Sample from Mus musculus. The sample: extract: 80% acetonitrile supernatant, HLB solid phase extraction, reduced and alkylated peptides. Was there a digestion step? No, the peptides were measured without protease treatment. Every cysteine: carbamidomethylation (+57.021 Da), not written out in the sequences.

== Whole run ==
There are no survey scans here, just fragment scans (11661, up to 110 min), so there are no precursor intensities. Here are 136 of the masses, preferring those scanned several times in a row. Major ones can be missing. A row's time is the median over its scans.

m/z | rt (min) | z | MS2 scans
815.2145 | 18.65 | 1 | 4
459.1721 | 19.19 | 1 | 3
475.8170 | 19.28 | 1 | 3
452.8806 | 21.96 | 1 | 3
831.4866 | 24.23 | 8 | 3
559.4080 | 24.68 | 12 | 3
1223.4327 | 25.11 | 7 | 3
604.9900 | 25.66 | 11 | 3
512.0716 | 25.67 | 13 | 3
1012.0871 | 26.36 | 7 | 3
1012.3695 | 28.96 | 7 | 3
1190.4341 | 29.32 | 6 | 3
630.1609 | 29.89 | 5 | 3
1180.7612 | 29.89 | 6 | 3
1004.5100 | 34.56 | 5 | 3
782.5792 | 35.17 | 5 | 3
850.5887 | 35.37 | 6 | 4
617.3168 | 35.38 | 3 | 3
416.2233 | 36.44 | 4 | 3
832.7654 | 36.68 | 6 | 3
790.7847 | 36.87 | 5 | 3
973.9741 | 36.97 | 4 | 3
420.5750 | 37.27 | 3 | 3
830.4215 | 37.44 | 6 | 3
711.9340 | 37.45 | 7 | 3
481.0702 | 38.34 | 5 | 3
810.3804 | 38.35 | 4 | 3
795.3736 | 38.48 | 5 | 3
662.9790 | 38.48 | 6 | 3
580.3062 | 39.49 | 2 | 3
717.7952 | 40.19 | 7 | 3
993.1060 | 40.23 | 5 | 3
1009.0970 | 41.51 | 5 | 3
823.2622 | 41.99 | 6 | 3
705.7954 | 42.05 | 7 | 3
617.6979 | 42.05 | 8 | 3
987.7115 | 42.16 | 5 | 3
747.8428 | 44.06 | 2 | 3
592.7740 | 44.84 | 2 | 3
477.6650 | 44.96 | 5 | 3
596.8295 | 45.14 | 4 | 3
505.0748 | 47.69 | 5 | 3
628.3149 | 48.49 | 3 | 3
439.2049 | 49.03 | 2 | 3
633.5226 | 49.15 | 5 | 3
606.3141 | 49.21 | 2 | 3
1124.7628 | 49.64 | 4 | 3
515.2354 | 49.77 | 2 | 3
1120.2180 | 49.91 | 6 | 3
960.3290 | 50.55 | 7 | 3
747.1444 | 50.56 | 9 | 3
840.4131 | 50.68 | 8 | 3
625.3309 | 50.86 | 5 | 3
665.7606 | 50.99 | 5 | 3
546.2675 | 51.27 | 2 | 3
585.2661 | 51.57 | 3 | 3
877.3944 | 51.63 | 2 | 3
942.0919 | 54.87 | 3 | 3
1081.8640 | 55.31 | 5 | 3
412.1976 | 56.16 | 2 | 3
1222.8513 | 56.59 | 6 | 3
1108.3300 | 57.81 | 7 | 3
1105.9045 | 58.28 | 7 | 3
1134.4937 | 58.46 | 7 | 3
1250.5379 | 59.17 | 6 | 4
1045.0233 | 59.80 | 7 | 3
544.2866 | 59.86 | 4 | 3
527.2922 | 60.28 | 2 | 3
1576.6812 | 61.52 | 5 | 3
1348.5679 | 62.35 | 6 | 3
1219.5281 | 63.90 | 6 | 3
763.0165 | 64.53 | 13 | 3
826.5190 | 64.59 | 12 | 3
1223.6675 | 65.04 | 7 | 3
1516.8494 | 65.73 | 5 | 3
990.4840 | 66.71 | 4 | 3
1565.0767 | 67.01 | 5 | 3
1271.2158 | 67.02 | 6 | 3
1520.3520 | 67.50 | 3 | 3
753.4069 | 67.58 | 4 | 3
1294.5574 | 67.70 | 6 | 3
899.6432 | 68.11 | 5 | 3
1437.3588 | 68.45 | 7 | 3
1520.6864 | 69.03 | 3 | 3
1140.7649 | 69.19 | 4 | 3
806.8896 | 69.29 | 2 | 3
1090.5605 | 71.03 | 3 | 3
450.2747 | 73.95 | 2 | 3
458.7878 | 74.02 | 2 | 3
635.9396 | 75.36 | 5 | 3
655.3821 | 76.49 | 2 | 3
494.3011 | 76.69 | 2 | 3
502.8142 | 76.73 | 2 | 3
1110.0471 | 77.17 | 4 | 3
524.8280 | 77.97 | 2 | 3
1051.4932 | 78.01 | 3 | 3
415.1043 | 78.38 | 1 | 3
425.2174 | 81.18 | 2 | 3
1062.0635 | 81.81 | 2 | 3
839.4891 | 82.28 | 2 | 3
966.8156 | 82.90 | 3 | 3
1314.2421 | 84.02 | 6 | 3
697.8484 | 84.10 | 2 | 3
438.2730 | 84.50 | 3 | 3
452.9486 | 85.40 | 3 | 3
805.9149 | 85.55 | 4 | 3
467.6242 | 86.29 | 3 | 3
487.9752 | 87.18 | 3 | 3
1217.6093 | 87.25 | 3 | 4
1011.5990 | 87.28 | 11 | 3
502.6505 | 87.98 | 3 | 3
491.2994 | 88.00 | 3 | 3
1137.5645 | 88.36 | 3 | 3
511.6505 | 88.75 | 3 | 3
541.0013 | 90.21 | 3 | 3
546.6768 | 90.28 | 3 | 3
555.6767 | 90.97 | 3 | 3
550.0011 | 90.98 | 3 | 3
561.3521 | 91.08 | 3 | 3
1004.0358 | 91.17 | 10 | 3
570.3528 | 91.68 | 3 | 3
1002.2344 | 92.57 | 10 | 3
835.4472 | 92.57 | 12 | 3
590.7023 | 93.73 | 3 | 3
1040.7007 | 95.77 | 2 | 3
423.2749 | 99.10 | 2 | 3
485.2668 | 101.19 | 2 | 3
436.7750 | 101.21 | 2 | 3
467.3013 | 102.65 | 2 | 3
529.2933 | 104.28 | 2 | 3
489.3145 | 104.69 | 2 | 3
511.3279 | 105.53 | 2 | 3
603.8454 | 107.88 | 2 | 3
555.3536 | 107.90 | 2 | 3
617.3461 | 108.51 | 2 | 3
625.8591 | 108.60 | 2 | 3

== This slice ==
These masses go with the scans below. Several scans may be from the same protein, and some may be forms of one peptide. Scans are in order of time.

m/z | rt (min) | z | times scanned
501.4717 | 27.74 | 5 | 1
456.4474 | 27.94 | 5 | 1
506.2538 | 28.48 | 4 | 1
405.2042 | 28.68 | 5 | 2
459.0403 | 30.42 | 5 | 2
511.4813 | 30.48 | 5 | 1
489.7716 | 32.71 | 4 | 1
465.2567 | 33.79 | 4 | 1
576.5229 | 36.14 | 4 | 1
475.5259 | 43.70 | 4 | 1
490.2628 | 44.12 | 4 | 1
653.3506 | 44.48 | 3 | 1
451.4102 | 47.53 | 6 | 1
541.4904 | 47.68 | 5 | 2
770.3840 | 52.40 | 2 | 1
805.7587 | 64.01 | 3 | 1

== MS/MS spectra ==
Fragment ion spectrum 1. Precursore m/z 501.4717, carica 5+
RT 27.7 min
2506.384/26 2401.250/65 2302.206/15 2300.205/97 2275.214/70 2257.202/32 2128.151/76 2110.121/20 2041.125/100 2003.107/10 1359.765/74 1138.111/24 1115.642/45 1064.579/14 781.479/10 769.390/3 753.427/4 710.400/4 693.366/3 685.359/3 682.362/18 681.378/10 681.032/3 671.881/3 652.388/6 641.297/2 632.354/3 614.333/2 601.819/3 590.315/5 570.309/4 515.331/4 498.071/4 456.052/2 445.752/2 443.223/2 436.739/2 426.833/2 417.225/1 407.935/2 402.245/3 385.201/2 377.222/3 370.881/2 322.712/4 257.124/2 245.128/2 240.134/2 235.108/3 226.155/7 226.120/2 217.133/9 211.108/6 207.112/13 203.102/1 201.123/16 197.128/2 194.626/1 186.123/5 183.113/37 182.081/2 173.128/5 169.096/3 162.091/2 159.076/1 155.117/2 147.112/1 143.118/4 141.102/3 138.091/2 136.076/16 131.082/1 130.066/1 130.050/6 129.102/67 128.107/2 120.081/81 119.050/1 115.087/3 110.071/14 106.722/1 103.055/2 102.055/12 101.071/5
Match: EVFSPRNEGKPFPKHTHLVRQ 99%
Protein: Desmoglein-2 (Dsg2, O55111)
Peaks accounted for: imm. Q = 101.071 | a1 = 102.055 | imm. H = 110.071 | imm. F = 120.081 | y1-NH3 = 130.050 | int(GK) = 186.123 | a2 = 201.123 | int(FS-CO) = 207.112 | b2-H2O = 211.108 | int(PF-CO) = 217.133 | int(KP) = 226.155 | int(FS) = 235.108 | int(PF) = 245.128 | y6²⁺ = 377.222 | y3 = 402.245 | y7²⁺ = 445.752 | precursor-NH3⁵⁺ = 498.071 | y4 = 515.331 | y5 = 652.388 | int(PRNEGK) = 682.362 | y6 = 753.427 | y18²⁺ = 1064.579 | y9 = 1115.642 | y19²⁺ = 1138.111 | y11 = 1359.765 | y17 = 2041.125 | y18-H2O = 2110.121 | y18 = 2128.151 | y19-H2O = 2257.202 | y19 = 2275.214

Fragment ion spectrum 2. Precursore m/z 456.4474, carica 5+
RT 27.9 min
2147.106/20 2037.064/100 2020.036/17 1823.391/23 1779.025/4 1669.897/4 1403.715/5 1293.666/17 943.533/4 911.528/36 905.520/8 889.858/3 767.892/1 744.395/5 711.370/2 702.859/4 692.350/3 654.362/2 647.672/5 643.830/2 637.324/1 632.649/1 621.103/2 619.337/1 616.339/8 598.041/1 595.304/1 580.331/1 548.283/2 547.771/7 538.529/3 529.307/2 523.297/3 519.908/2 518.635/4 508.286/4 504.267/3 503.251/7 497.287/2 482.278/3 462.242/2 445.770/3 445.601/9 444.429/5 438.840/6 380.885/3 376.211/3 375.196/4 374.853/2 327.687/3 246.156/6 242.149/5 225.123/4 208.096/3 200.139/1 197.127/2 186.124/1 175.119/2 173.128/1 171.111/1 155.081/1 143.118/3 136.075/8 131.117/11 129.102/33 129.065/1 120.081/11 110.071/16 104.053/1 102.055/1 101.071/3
Match: LQPGSQRKPPMDAKQIQEAR 99%
Protein: Glutathione S-transferase A1 (Gsta1, P13745)
Peaks accounted for: imm. Q = 101.071 | imm. E = 102.055 | imm. M = 104.053 | y1 = 175.119 | b2-NH3 = 225.123 | b2 = 242.149 | y2 = 246.156 | y3 = 375.196 | y4 = 503.251 | y10²⁺ = 595.304 | y5 = 616.339 | y11²⁺ = 643.830 | y12²⁺ = 692.350 | y6 = 744.395 | y8 = 943.533 | y18-NH3 = 2020.036 | y18 = 2037.064 | y19-H2O = 2147.106

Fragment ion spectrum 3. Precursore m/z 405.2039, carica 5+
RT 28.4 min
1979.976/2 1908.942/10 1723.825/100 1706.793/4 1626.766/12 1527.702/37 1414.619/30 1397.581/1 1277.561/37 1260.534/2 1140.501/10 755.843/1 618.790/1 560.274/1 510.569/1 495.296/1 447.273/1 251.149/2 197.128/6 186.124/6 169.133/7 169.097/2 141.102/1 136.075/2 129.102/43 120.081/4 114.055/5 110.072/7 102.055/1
Match: [Acetyl]-AGKPVLHHFNARGRMEC 90%
Protein: a variant or close relative of Glutathione S-transferase A1 (Gsta1, P13745)
Peaks accounted for: imm. E = 102.055 | imm. H = 110.072 | b1 = 114.055 | imm. F = 120.081 | int(PV-CO) = 169.133 | int(GK) = 186.124 | int(PV) = 197.128 | int(LH) = 251.149 | int(PVLH) = 447.273 | b5 = 495.296 | y12-NH3²⁺ = 755.843 | y9 = 1140.501 | y10-NH3 = 1260.534 | y10 = 1277.561 | y11-NH3 = 1397.581 | y11 = 1414.619 | y12 = 1527.702 | y13 = 1626.766 | y14-NH3 = 1706.793 | y14 = 1723.825 | y16 = 1908.942

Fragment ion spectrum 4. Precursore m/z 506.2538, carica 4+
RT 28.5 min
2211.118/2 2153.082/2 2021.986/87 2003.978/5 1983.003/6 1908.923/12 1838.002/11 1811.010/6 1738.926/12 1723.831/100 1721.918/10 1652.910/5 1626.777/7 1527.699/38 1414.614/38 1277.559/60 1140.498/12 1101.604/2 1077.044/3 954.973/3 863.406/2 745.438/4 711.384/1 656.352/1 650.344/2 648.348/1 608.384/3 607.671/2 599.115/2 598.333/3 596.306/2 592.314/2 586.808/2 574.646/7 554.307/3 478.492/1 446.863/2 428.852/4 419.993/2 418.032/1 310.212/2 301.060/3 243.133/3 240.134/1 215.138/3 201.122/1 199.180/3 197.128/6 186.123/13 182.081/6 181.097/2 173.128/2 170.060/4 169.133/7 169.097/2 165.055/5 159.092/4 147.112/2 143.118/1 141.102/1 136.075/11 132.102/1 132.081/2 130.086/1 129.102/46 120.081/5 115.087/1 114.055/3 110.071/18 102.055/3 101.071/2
The same neutral mass as scan 3, at another charge and at about the same time. Shared peaks include scan 3's b1, y9, y10, y11, y12, y13, y14 and y16.
Match: [Acetyl]-AGKPVLHHFNARGRMEC 90%
Protein: a variant or close relative of Glutathione S-transferase A1 (Gsta1, P13745)
Peaks accounted for: imm. E = 102.055 | imm. H = 110.071 | b1 = 114.055 | imm. F = 120.081 | int(PV-CO) = 169.133 | int(GK) = 186.123 | int(PV) = 197.128 | int(PVL) = 310.212 | b6 = 608.384 | b7 = 745.438 | y16²⁺ = 954.973 | y9 = 1140.498 | y10 = 1277.559 | y11 = 1414.614 | y12 = 1527.699 | y13 = 1626.777 | y14 = 1723.831 | y16 = 1908.923 | precursor = 2021.986

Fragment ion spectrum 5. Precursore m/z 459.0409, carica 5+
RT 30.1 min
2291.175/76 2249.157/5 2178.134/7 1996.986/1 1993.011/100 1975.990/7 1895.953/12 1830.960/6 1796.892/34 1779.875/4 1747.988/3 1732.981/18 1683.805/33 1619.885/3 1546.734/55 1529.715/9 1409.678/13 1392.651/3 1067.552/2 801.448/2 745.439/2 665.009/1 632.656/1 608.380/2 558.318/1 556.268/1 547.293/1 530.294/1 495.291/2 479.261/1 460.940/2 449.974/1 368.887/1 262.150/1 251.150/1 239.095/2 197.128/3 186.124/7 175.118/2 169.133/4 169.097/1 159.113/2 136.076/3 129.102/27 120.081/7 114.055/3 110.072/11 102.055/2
Compared with scan 4, the neutral mass is about 269.18 Da heavier. The peaks in common include that scan's b1, b6 and b7. Moved by the same mass: that scan's y9 to 1409.678 (y11 here), y10 to 1546.734 (y12 here), y11 to 1683.805 (y13 here), y12 to 1796.892 (y14 here), y13 to 1895.953 (y15 here).
Match: [Acetyl]-AGKPVLHHFNARGRMECIR 90%
Protein: a variant or close relative of Glutathione S-transferase A1 (Gsta1, P13745)
Peaks accounted for: imm. E = 102.055 | imm. H = 110.072 | b1 = 114.055 | imm. F = 120.081 | int(PV-CO) = 169.133 | y1 = 175.118 | int(GK) = 186.124 | int(PV) = 197.128 | int(LH) = 251.150 | b5 = 495.291 | b6 = 608.380 | y15³⁺ = 632.656 | y16³⁺ = 665.009 | b7 = 745.439 | y11-NH3 = 1392.651 | y11 = 1409.678 | y12-NH3 = 1529.715 | y12 = 1546.734 | y13 = 1683.805 | y14-NH3 = 1779.875 | y14 = 1796.892 | y15 = 1895.953 | y16-NH3 = 1975.990 | y16 = 1993.011 | y18 = 2178.134 | precursor = 2291.175

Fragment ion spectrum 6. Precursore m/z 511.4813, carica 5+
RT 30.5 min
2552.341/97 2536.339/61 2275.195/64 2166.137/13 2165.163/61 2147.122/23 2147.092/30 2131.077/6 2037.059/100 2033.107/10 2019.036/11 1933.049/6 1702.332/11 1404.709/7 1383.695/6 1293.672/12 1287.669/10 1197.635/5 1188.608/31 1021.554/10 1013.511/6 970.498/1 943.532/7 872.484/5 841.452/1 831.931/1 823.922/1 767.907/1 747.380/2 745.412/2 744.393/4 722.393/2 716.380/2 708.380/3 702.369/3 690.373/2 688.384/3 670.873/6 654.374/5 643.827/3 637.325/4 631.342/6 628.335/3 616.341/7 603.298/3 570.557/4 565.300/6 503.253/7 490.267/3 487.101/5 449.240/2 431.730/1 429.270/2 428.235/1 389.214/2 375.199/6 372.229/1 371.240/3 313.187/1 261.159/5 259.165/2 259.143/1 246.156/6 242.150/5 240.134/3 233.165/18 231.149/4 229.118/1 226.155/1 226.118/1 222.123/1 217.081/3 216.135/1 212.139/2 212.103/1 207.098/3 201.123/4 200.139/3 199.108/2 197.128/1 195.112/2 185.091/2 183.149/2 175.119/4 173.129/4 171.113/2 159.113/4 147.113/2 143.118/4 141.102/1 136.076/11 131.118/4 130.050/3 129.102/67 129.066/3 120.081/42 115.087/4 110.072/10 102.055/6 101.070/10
Against scan 2, the neutral mass is about 275.17 Da heavier. The peaks in common include scan 2's y2, y3, y4, y5, y6, y8, y11²⁺ and y18.
Match: KFLQPGSQRKPPMDAKQIQEAR 99%
Protein: Glutathione S-transferase A1 (Gsta1, P13745)
Peaks accounted for: imm. Q = 101.070 | imm. E = 102.055 | imm. F = 120.081 | y1 = 175.119 | y2 = 246.156 | b2-NH3 = 259.143 | b4²⁺ = 259.165 | b3-H2O = 371.240 | b3-NH3 = 372.229 | y3 = 375.199 | y7-NH3²⁺ = 428.235 | y4 = 503.253 | y5 = 616.341 | y16³⁺ = 628.335 | y11²⁺ = 643.827 | b6-NH3 = 654.374 | y19³⁺ = 722.393 | y6 = 744.393 | b15²⁺ = 841.452 | y7 = 872.484 | y8 = 943.532 | y17²⁺ = 970.498 | y12 = 1383.695 | y18-H2O = 2019.036 | b18-H2O = 2033.107 | y18 = 2037.059 | y19-H2O = 2147.122 | y19 = 2165.163

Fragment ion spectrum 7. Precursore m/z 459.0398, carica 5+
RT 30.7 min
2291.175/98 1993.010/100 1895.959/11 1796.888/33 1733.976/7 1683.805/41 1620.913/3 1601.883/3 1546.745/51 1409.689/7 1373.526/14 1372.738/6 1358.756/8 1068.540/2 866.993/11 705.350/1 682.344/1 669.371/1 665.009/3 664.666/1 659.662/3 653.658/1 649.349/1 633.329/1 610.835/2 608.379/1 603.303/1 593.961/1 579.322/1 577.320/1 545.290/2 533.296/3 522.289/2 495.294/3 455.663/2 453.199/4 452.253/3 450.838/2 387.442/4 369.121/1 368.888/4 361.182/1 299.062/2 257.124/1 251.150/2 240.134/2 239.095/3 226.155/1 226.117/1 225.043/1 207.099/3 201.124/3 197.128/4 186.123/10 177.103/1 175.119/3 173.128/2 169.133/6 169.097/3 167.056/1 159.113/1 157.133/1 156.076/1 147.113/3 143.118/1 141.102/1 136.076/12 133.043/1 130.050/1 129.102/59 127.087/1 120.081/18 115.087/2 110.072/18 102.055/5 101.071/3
Same precursor as scan 5. Shared peaks include that scan's y1, y11, y12, y13, y14, y15, y16 and y16³⁺.
Match: [Acetyl]-AGKPVLHHFNARGRMECIR 90%
Protein: a variant or close relative of Glutathione S-transferase A1 (Gsta1, P13745)
Peaks accounted for: imm. E = 102.055 | imm. H = 110.072 | imm. F = 120.081 | imm. C(cam) = 133.043 | int(PV-CO) = 169.133 | y1 = 175.119 | int(GK) = 186.123 | int(PV) = 197.128 | int(KP) = 226.155 | int(LH) = 251.150 | b5 = 495.294 | b6 = 608.379 | y16³⁺ = 665.009 | y11²⁺ = 705.350 | y11 = 1409.689 | y12 = 1546.745 | y13 = 1683.805 | y14 = 1796.888 | y15 = 1895.959 | y16 = 1993.010 | precursor = 2291.175

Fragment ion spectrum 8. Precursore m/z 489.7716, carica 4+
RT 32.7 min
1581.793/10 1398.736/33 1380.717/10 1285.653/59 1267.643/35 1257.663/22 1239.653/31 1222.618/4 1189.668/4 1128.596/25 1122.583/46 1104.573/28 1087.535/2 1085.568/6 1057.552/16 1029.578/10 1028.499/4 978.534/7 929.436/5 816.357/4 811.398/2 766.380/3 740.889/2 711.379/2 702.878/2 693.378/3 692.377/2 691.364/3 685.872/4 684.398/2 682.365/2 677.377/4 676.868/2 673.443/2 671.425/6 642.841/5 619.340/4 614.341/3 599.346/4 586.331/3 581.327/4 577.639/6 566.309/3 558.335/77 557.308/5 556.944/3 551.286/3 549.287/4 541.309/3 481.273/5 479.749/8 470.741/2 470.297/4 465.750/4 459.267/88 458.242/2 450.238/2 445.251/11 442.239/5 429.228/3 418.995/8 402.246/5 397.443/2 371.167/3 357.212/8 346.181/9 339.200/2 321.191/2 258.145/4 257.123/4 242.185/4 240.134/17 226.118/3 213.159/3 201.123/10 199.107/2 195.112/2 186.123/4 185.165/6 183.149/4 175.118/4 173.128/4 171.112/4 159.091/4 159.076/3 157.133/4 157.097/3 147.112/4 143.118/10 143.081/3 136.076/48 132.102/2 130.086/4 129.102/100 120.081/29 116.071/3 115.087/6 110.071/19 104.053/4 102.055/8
Match: EKVLKSHGQDYLVGNRL 99%
Protein: Glutathione S-transferase A1 (Gsta1, P13745) (or a close relative)
Peaks accounted for: a1 = 102.055 | imm. H = 110.071 | int(VG-CO) = 129.102 | y1 = 132.102 | imm. Y = 136.076 | int(VG) = 157.097 | int(VL-CO) = 185.165 | int(VL) = 213.159 | b2-H2O = 240.134 | int(LK) = 242.185 | b2 = 258.145 | b3-H2O = 339.200 | b3 = 357.212 | y3 = 402.246 | y4-NH3 = 442.239 | y4 = 459.267 | b4 = 470.297 | y5-NH3 = 541.309 | y5 = 558.335 | y6 = 671.425 | b12-NH3²⁺ = 691.364 | b13-NH3²⁺ = 740.889 | precursor²⁺ = 978.534 | b10-H2O = 1104.573 | b10 = 1122.583 | a11 = 1257.663 | b11-H2O = 1267.643 | b11 = 1285.653 | b12-H2O = 1380.717 | b12 = 1398.736

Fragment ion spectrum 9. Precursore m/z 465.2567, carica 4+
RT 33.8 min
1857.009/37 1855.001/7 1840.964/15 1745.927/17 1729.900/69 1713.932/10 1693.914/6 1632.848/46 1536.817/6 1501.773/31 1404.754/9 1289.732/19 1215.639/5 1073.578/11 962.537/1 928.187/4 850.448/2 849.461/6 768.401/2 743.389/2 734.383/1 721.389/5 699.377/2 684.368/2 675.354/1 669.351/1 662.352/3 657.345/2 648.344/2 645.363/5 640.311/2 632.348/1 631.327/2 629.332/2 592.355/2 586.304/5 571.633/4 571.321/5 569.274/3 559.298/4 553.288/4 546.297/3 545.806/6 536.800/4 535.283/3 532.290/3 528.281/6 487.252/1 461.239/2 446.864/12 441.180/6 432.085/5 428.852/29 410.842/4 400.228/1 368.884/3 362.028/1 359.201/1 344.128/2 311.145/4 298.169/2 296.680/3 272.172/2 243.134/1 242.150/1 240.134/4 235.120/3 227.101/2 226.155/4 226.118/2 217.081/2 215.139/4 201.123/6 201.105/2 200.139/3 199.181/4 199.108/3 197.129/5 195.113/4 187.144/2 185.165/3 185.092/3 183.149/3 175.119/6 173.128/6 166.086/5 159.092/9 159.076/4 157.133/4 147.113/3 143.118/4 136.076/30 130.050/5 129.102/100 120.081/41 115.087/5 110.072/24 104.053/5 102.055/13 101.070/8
Match: KPPMDAKQIQEARKAF 99%
Protein: Glutathione S-transferase A1 (Gsta1, P13745)
Peaks accounted for: imm. Q = 101.070 | imm. E = 102.055 | imm. M = 104.053 | imm. F = 120.081 | y1 = 166.086 | b2 = 226.155 | y5²⁺ = 296.680 | int(PMD) = 344.128 | int(PPMD) = 441.180 | y9-H2O²⁺ = 536.800 | y9²⁺ = 545.806 | b5 = 569.274 | y5 = 592.355 | b6 = 640.311 | y11²⁺ = 645.363 | b12²⁺ = 669.351 | y6 = 721.389 | b7 = 768.401 | y7 = 849.461 | y8 = 962.537 | y9-NH3 = 1073.578 | y11 = 1289.732 | y12 = 1404.754 | y14 = 1632.848 | y15 = 1729.900

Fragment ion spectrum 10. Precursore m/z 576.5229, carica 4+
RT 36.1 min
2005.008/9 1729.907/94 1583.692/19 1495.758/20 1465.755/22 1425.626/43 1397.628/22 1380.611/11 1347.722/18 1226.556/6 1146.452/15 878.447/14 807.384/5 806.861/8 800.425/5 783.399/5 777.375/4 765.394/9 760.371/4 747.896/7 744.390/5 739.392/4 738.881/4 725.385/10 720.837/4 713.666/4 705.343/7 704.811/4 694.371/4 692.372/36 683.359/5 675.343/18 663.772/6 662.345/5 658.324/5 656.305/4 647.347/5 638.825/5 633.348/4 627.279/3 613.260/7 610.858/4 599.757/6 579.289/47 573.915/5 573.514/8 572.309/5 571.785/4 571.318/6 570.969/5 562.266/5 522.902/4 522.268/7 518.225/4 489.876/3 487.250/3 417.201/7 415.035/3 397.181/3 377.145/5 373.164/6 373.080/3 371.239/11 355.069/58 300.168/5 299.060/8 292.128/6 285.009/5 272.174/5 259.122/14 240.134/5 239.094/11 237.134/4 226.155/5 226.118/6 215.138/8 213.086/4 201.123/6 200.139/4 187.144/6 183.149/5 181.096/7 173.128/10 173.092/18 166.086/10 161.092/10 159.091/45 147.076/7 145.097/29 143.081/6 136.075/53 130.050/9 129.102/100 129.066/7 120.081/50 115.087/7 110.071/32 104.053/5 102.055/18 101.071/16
Match: TAAHCHNDKYQVWLGKNNF 90%
Protein: Kallikrein-1 (Klk1, P15947) (or a close relative)
Peaks accounted for: imm. Q = 101.071 | imm. H = 110.071 | imm. F = 120.081 | imm. Y = 136.075 | a2 = 145.097 | imm. W = 159.091 | y1 = 166.086 | b2 = 173.092 | b3-H2O = 226.118 | int(GKN) = 300.168 | y3-NH3 = 377.145 | b9²⁺ = 518.225 | y4 = 522.268 | y5-NH3 = 562.266 | y5 = 579.289 | b10²⁺ = 599.757 | y6-NH3 = 675.343 | y6 = 692.372 | b12-NH3²⁺ = 704.811 | y7 = 878.447 | b12 = 1425.626

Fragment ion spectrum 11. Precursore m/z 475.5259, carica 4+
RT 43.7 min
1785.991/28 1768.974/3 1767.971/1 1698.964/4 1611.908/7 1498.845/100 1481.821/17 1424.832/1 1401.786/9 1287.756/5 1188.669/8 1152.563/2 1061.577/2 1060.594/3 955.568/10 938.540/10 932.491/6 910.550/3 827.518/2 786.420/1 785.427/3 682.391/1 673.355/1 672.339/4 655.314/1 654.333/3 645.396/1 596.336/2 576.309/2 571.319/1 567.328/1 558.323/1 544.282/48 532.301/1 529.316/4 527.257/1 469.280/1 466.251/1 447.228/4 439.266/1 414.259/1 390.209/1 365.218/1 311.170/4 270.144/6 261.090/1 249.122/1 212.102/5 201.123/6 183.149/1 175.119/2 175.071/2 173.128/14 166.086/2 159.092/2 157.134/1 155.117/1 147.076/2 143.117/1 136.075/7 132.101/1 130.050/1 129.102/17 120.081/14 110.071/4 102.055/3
Match: ISSLPNVKKFLQPGSQR 99%
Protein: Glutathione S-transferase A1 (Gsta1, P13745)
Peaks accounted for: imm. F = 120.081 | int(SS-CO) = 147.076 | a2 = 173.128 | int(SS) = 175.071 | y1 = 175.119 | b2 = 201.123 | int(PN) = 212.102 | b3-H2O = 270.144 | int(PNV) = 311.170 | y3 = 390.209 | int(PNVK) = 439.266 | y4 = 447.228 | y5-NH3 = 527.257 | y5 = 544.282 | y6-H2O = 654.333 | y6-NH3 = 655.314 | y6 = 672.339 | y7 = 785.427 | y8 = 932.491 | y9 = 1060.594 | y10 = 1188.669 | y11 = 1287.756 | y12 = 1401.786 | y13-NH3 = 1481.821 | y13 = 1498.845 | y14 = 1611.908 | y15 = 1698.964 | y16-H2O = 1767.971 | y16-NH3 = 1768.974 | y16 = 1785.991

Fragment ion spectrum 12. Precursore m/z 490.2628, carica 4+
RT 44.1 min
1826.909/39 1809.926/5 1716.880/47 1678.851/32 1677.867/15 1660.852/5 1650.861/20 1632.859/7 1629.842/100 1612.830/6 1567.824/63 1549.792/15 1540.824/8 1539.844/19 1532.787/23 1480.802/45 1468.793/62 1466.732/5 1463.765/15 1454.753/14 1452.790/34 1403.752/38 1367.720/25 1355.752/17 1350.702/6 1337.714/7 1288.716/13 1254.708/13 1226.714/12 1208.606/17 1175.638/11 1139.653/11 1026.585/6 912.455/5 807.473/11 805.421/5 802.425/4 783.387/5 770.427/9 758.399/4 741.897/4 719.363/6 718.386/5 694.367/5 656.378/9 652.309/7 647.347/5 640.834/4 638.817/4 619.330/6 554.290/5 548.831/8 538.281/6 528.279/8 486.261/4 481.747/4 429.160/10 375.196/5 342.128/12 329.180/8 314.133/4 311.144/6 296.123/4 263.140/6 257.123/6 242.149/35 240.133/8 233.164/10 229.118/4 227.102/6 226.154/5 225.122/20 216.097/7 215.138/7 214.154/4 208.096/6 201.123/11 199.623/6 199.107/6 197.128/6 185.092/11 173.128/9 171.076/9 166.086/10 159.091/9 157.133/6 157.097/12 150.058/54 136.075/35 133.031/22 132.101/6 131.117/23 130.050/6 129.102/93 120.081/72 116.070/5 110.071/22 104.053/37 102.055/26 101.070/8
Match: IQSPEDLEKLKKDGNLM 99%
Protein: Glutathione S-transferase A1 (Gsta1, P13745) (or a close relative)
Peaks accounted for: imm. Q = 101.070 | imm. E = 102.055 | imm. M = 104.053 | y1 = 150.058 | a2 = 214.154 | b2-NH3 = 225.122 | b2 = 242.149 | y2 = 263.140 | int(SPE-H2O) = 296.123 | int(SPE) = 314.133 | b3 = 329.180 | int(PED) = 342.128 | int(SPED) = 429.160 | b7 = 783.387 | y7 = 805.421 | y10 = 1175.638 | y11 = 1288.716 | y12 = 1403.752 | y13 = 1532.787 | y14-NH3 = 1612.830 | y14 = 1629.842 | b15-H2O = 1677.867 | b15-NH3 = 1678.851 | y15 = 1716.880 | y16-H2O = 1826.909

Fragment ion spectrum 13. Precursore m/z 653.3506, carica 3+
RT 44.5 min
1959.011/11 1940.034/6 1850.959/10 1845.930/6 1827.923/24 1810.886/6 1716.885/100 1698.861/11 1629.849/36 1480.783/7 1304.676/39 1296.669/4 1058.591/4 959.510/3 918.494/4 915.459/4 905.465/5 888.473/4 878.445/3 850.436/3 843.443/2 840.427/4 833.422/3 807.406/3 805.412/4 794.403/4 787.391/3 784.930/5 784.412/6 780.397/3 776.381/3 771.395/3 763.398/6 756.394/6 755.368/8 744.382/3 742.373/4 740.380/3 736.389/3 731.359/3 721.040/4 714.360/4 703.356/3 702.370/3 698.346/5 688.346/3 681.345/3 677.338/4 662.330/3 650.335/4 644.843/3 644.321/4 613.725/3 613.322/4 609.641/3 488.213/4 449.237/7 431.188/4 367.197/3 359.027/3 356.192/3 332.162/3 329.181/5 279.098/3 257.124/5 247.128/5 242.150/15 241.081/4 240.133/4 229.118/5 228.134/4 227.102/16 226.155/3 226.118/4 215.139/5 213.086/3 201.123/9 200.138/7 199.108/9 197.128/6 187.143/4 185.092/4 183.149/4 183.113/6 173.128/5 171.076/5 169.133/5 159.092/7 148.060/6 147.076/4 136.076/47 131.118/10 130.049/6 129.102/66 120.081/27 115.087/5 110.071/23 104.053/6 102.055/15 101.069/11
Same neutral mass as scan 12, in a different charge state and at about the same time. Shared peaks include scan 12's b2, b3, y7, y14 and y15.
Match: IQSPEDLEKLKKDGNLM 70%
Protein: Glutathione S-transferase A1 (Gsta1, P13745) (or a close relative), if the peptide is right
Peaks accounted for: imm. Q = 101.069 | imm. E = 102.055 | imm. M = 104.053 | b2 = 242.150 | b3 = 329.181 | y6 = 677.338 | y12²⁺ = 702.370 | y7 = 805.412 | y15-NH3²⁺ = 850.436 | y8 = 918.494 | y14 = 1629.849 | y15-H2O = 1698.861 | y15 = 1716.885 | y16-NH3 = 1827.923

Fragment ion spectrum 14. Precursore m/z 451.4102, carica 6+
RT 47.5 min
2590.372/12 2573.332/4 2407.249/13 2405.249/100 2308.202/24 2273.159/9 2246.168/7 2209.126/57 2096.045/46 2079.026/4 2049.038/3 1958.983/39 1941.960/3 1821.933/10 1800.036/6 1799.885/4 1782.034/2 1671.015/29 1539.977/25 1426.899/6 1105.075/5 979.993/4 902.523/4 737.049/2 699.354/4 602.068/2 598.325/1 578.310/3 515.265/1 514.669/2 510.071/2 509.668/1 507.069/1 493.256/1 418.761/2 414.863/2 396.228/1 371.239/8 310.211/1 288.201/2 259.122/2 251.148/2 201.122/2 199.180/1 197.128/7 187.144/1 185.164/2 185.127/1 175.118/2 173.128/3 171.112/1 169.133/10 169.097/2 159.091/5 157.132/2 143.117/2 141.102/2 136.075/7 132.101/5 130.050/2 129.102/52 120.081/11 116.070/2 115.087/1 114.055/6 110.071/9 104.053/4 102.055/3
Relative to scan 5, the neutral mass is about 412.25 Da heavier. Shared peaks include that scan's b1. Shifted by that mass: that scan's y11 to 1821.933 (y14 here), y12 to 1958.983 (y15 here), y13 to 2096.045 (y16 here), y14 to 2209.126 (y17 here), y15 to 2308.202 (y18 here).
Match: [Acetyl]-AGKPVLHHFNARGRMECIRWLL 90%
Protein: a variant or close relative of Glutathione S-transferase A1 (Gsta1, P13745)
Peaks accounted for: imm. E = 102.055 | imm. M = 104.053 | imm. H = 110.071 | b1 = 114.055 | imm. F = 120.081 | y1 = 132.101 | imm. W = 159.091 | int(PV-CO) = 169.133 | int(PV) = 197.128 | int(LH) = 251.148 | int(PVL) = 310.211 | y16³⁺ = 699.354 | y17³⁺ = 737.049 | y15²⁺ = 979.993 | y17²⁺ = 1105.075 | y14 = 1821.933 | y15-NH3 = 1941.960 | y15 = 1958.983 | y16-NH3 = 2079.026 | y16 = 2096.045 | y17 = 2209.126 | b19 = 2273.159 | y18 = 2308.202 | y19 = 2405.249 | y21-NH3 = 2573.332 | y21 = 2590.372

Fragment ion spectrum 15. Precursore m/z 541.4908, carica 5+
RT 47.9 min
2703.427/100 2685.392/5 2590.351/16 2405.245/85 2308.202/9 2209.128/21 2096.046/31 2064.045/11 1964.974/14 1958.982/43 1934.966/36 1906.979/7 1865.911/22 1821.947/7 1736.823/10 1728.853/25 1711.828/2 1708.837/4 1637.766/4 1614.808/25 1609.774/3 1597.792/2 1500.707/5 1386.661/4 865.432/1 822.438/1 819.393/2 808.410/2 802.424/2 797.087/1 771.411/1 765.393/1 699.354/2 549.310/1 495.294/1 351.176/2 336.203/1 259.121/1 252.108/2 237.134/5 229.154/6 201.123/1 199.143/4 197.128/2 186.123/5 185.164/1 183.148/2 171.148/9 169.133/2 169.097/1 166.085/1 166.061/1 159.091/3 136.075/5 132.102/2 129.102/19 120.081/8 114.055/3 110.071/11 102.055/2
Same neutral mass as scan 14, in a different charge state and at about the same time. The peaks in common include scan 14's y14, y15, y16, y16³⁺, y17, y18, y19 and y21.
Match: [Acetyl]-AGKPVLHHFNARGRMECIRWLL 90%
Protein: a variant or close relative of Glutathione S-transferase A1 (Gsta1, P13745)
Peaks accounted for: imm. E = 102.055 | imm. H = 110.071 | b1 = 114.055 | imm. F = 120.081 | y1 = 132.102 | imm. W = 159.091 | int(PV-CO) = 169.133 | int(GK) = 186.123 | int(PV) = 197.128 | b5 = 495.294 | y16³⁺ = 699.354 | y19³⁺ = 802.424 | y14 = 1821.947 | y15 = 1958.982 | y16 = 2096.046 | y17 = 2209.128 | y18 = 2308.202 | y19 = 2405.245 | y21 = 2590.351 | precursor = 2703.427

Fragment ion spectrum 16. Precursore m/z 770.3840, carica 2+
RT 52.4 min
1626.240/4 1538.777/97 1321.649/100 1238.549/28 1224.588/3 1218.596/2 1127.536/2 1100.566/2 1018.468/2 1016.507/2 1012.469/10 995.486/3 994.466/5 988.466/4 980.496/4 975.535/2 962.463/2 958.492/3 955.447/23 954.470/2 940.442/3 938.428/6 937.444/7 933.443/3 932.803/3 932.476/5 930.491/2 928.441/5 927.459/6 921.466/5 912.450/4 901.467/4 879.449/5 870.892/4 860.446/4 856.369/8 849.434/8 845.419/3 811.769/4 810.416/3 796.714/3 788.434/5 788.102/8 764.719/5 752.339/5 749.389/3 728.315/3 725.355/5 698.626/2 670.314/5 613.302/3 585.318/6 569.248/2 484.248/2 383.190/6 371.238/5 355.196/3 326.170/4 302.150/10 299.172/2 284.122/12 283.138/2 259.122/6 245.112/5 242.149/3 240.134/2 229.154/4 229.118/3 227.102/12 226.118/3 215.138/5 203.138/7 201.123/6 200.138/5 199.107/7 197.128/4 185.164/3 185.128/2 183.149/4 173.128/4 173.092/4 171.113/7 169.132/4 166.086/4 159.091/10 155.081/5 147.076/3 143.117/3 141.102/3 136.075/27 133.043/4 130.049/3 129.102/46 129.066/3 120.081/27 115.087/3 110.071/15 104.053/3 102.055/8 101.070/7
Match: VAQGQGEGEVGPEVAL 99%
Protein: NADH dehydrogenase [ubiquinone] 1 beta subcomplex subunit 7 (Ndufb7, Q9CR61)
Peaks accounted for: imm. Q = 101.070 | imm. E = 102.055 | a2 = 143.117 | b2 = 171.113 | y2-H2O = 185.128 | y2 = 203.138 | b3 = 299.172 | b5 = 484.248 | y6 = 585.318 | b7 = 670.314 | b9 = 856.369 | b10-H2O = 937.444 | b10-NH3 = 938.428 | b10 = 955.447 | b11-H2O = 994.466 | b11 = 1012.469 | y13-NH3 = 1224.588 | b13 = 1238.549

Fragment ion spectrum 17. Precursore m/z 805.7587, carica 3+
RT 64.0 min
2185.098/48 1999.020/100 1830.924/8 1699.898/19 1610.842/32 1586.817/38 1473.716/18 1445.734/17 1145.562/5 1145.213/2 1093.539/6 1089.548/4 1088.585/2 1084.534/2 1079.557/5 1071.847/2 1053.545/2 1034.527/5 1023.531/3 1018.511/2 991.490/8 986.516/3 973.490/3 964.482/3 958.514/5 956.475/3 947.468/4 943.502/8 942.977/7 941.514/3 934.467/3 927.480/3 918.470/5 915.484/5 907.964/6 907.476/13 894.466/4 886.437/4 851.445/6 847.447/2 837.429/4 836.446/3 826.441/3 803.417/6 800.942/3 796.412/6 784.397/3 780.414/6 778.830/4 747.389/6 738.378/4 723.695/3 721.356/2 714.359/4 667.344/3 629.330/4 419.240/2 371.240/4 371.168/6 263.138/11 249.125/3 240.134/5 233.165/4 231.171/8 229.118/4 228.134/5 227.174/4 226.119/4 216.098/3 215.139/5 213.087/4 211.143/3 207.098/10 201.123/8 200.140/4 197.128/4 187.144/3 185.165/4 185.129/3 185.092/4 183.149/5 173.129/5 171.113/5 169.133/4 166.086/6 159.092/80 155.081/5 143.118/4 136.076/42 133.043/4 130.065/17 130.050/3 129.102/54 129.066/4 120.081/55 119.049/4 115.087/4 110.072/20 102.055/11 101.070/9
Match: VYRFTKYQCGGILLNANWVL 99%
Protein: Kallikrein-1 (Klk1, P15947)
Peaks accounted for: imm. Q = 101.070 | imm. F = 120.081 | imm. C(cam) = 133.043 | imm. Y = 136.076 | int(GI-CO) = 143.118 | imm. W = 159.092 | int(GI) = 171.113 | int(LN-CO) = 200.140 | int(IL) = 227.174 | int(LN) = 228.134 | y2 = 231.171 | int(FT) = 249.125 | b2 = 263.138 | b3 = 419.240 | b15²⁺ = 907.476 | b16-NH3²⁺ = 934.467 | b7 = 958.514 | b17-NH3²⁺ = 991.490 | b18-NH3²⁺ = 1084.534 | a12 = 1445.734 | b12 = 1473.716 | b13 = 1586.817 | b14 = 1699.898 | b17 = 1999.020 | b18 = 2185.098

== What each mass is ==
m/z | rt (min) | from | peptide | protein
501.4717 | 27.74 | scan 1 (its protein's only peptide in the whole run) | EVFSPRNEGKPFPKHTHLVRQ | Dsg2 (rests on one peptide)
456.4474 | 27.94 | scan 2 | LQPGSQRKPPMDAKQIQEAR | Gsta1
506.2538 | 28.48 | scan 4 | [Acetyl]-AGKPVLHHFNARGRMEC | a variant or close relative of Gsta1
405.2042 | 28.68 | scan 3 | [Acetyl]-AGKPVLHHFNARGRMEC | a variant or close relative of Gsta1
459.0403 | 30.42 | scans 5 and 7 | [Acetyl]-AGKPVLHHFNARGRMECIR | a variant or close relative of Gsta1
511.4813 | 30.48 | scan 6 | KFLQPGSQRKPPMDAKQIQEAR | Gsta1
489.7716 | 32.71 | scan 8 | EKVLKSHGQDYLVGNRL | Gsta1 (or a close relative)
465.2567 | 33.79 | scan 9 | KPPMDAKQIQEARKAF | Gsta1
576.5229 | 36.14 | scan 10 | TAAHCHNDKYQVWLGKNNF | Klk1 (or a close relative)
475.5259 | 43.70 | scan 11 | ISSLPNVKKFLQPGSQR | Gsta1
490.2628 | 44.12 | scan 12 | IQSPEDLEKLKKDGNLM | Gsta1 (or a close relative)
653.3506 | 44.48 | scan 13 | IQSPEDLEKLKKDGNLM (uncertain) | Gsta1 (or a close relative), if the peptide is right
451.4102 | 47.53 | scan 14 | [Acetyl]-AGKPVLHHFNARGRMECIRWLL | a variant or close relative of Gsta1
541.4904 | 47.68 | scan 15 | [Acetyl]-AGKPVLHHFNARGRMECIRWLL | a variant or close relative of Gsta1
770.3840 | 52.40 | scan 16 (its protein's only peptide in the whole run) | VAQGQGEGEVGPEVAL | Ndufb7 (rests on one peptide)
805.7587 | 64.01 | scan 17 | VYRFTKYQCGGILLNANWVL | Klk1

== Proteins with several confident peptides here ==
- Scans 2, 3, 4, 5, 6, 7, 8, 9, 11, 12, 14 and 15: 9 peptides of Glutathione S-transferase A1 (Gsta1, P13745) or of its close relatives. Scan 13 may belong here too.
- Scans 10 and 17: 2 peptides of Kallikrein-1 (Klk1, P15947). These scans cover residues 42-80 of its 261 residues. 1 of the peptides could also come from a close relative.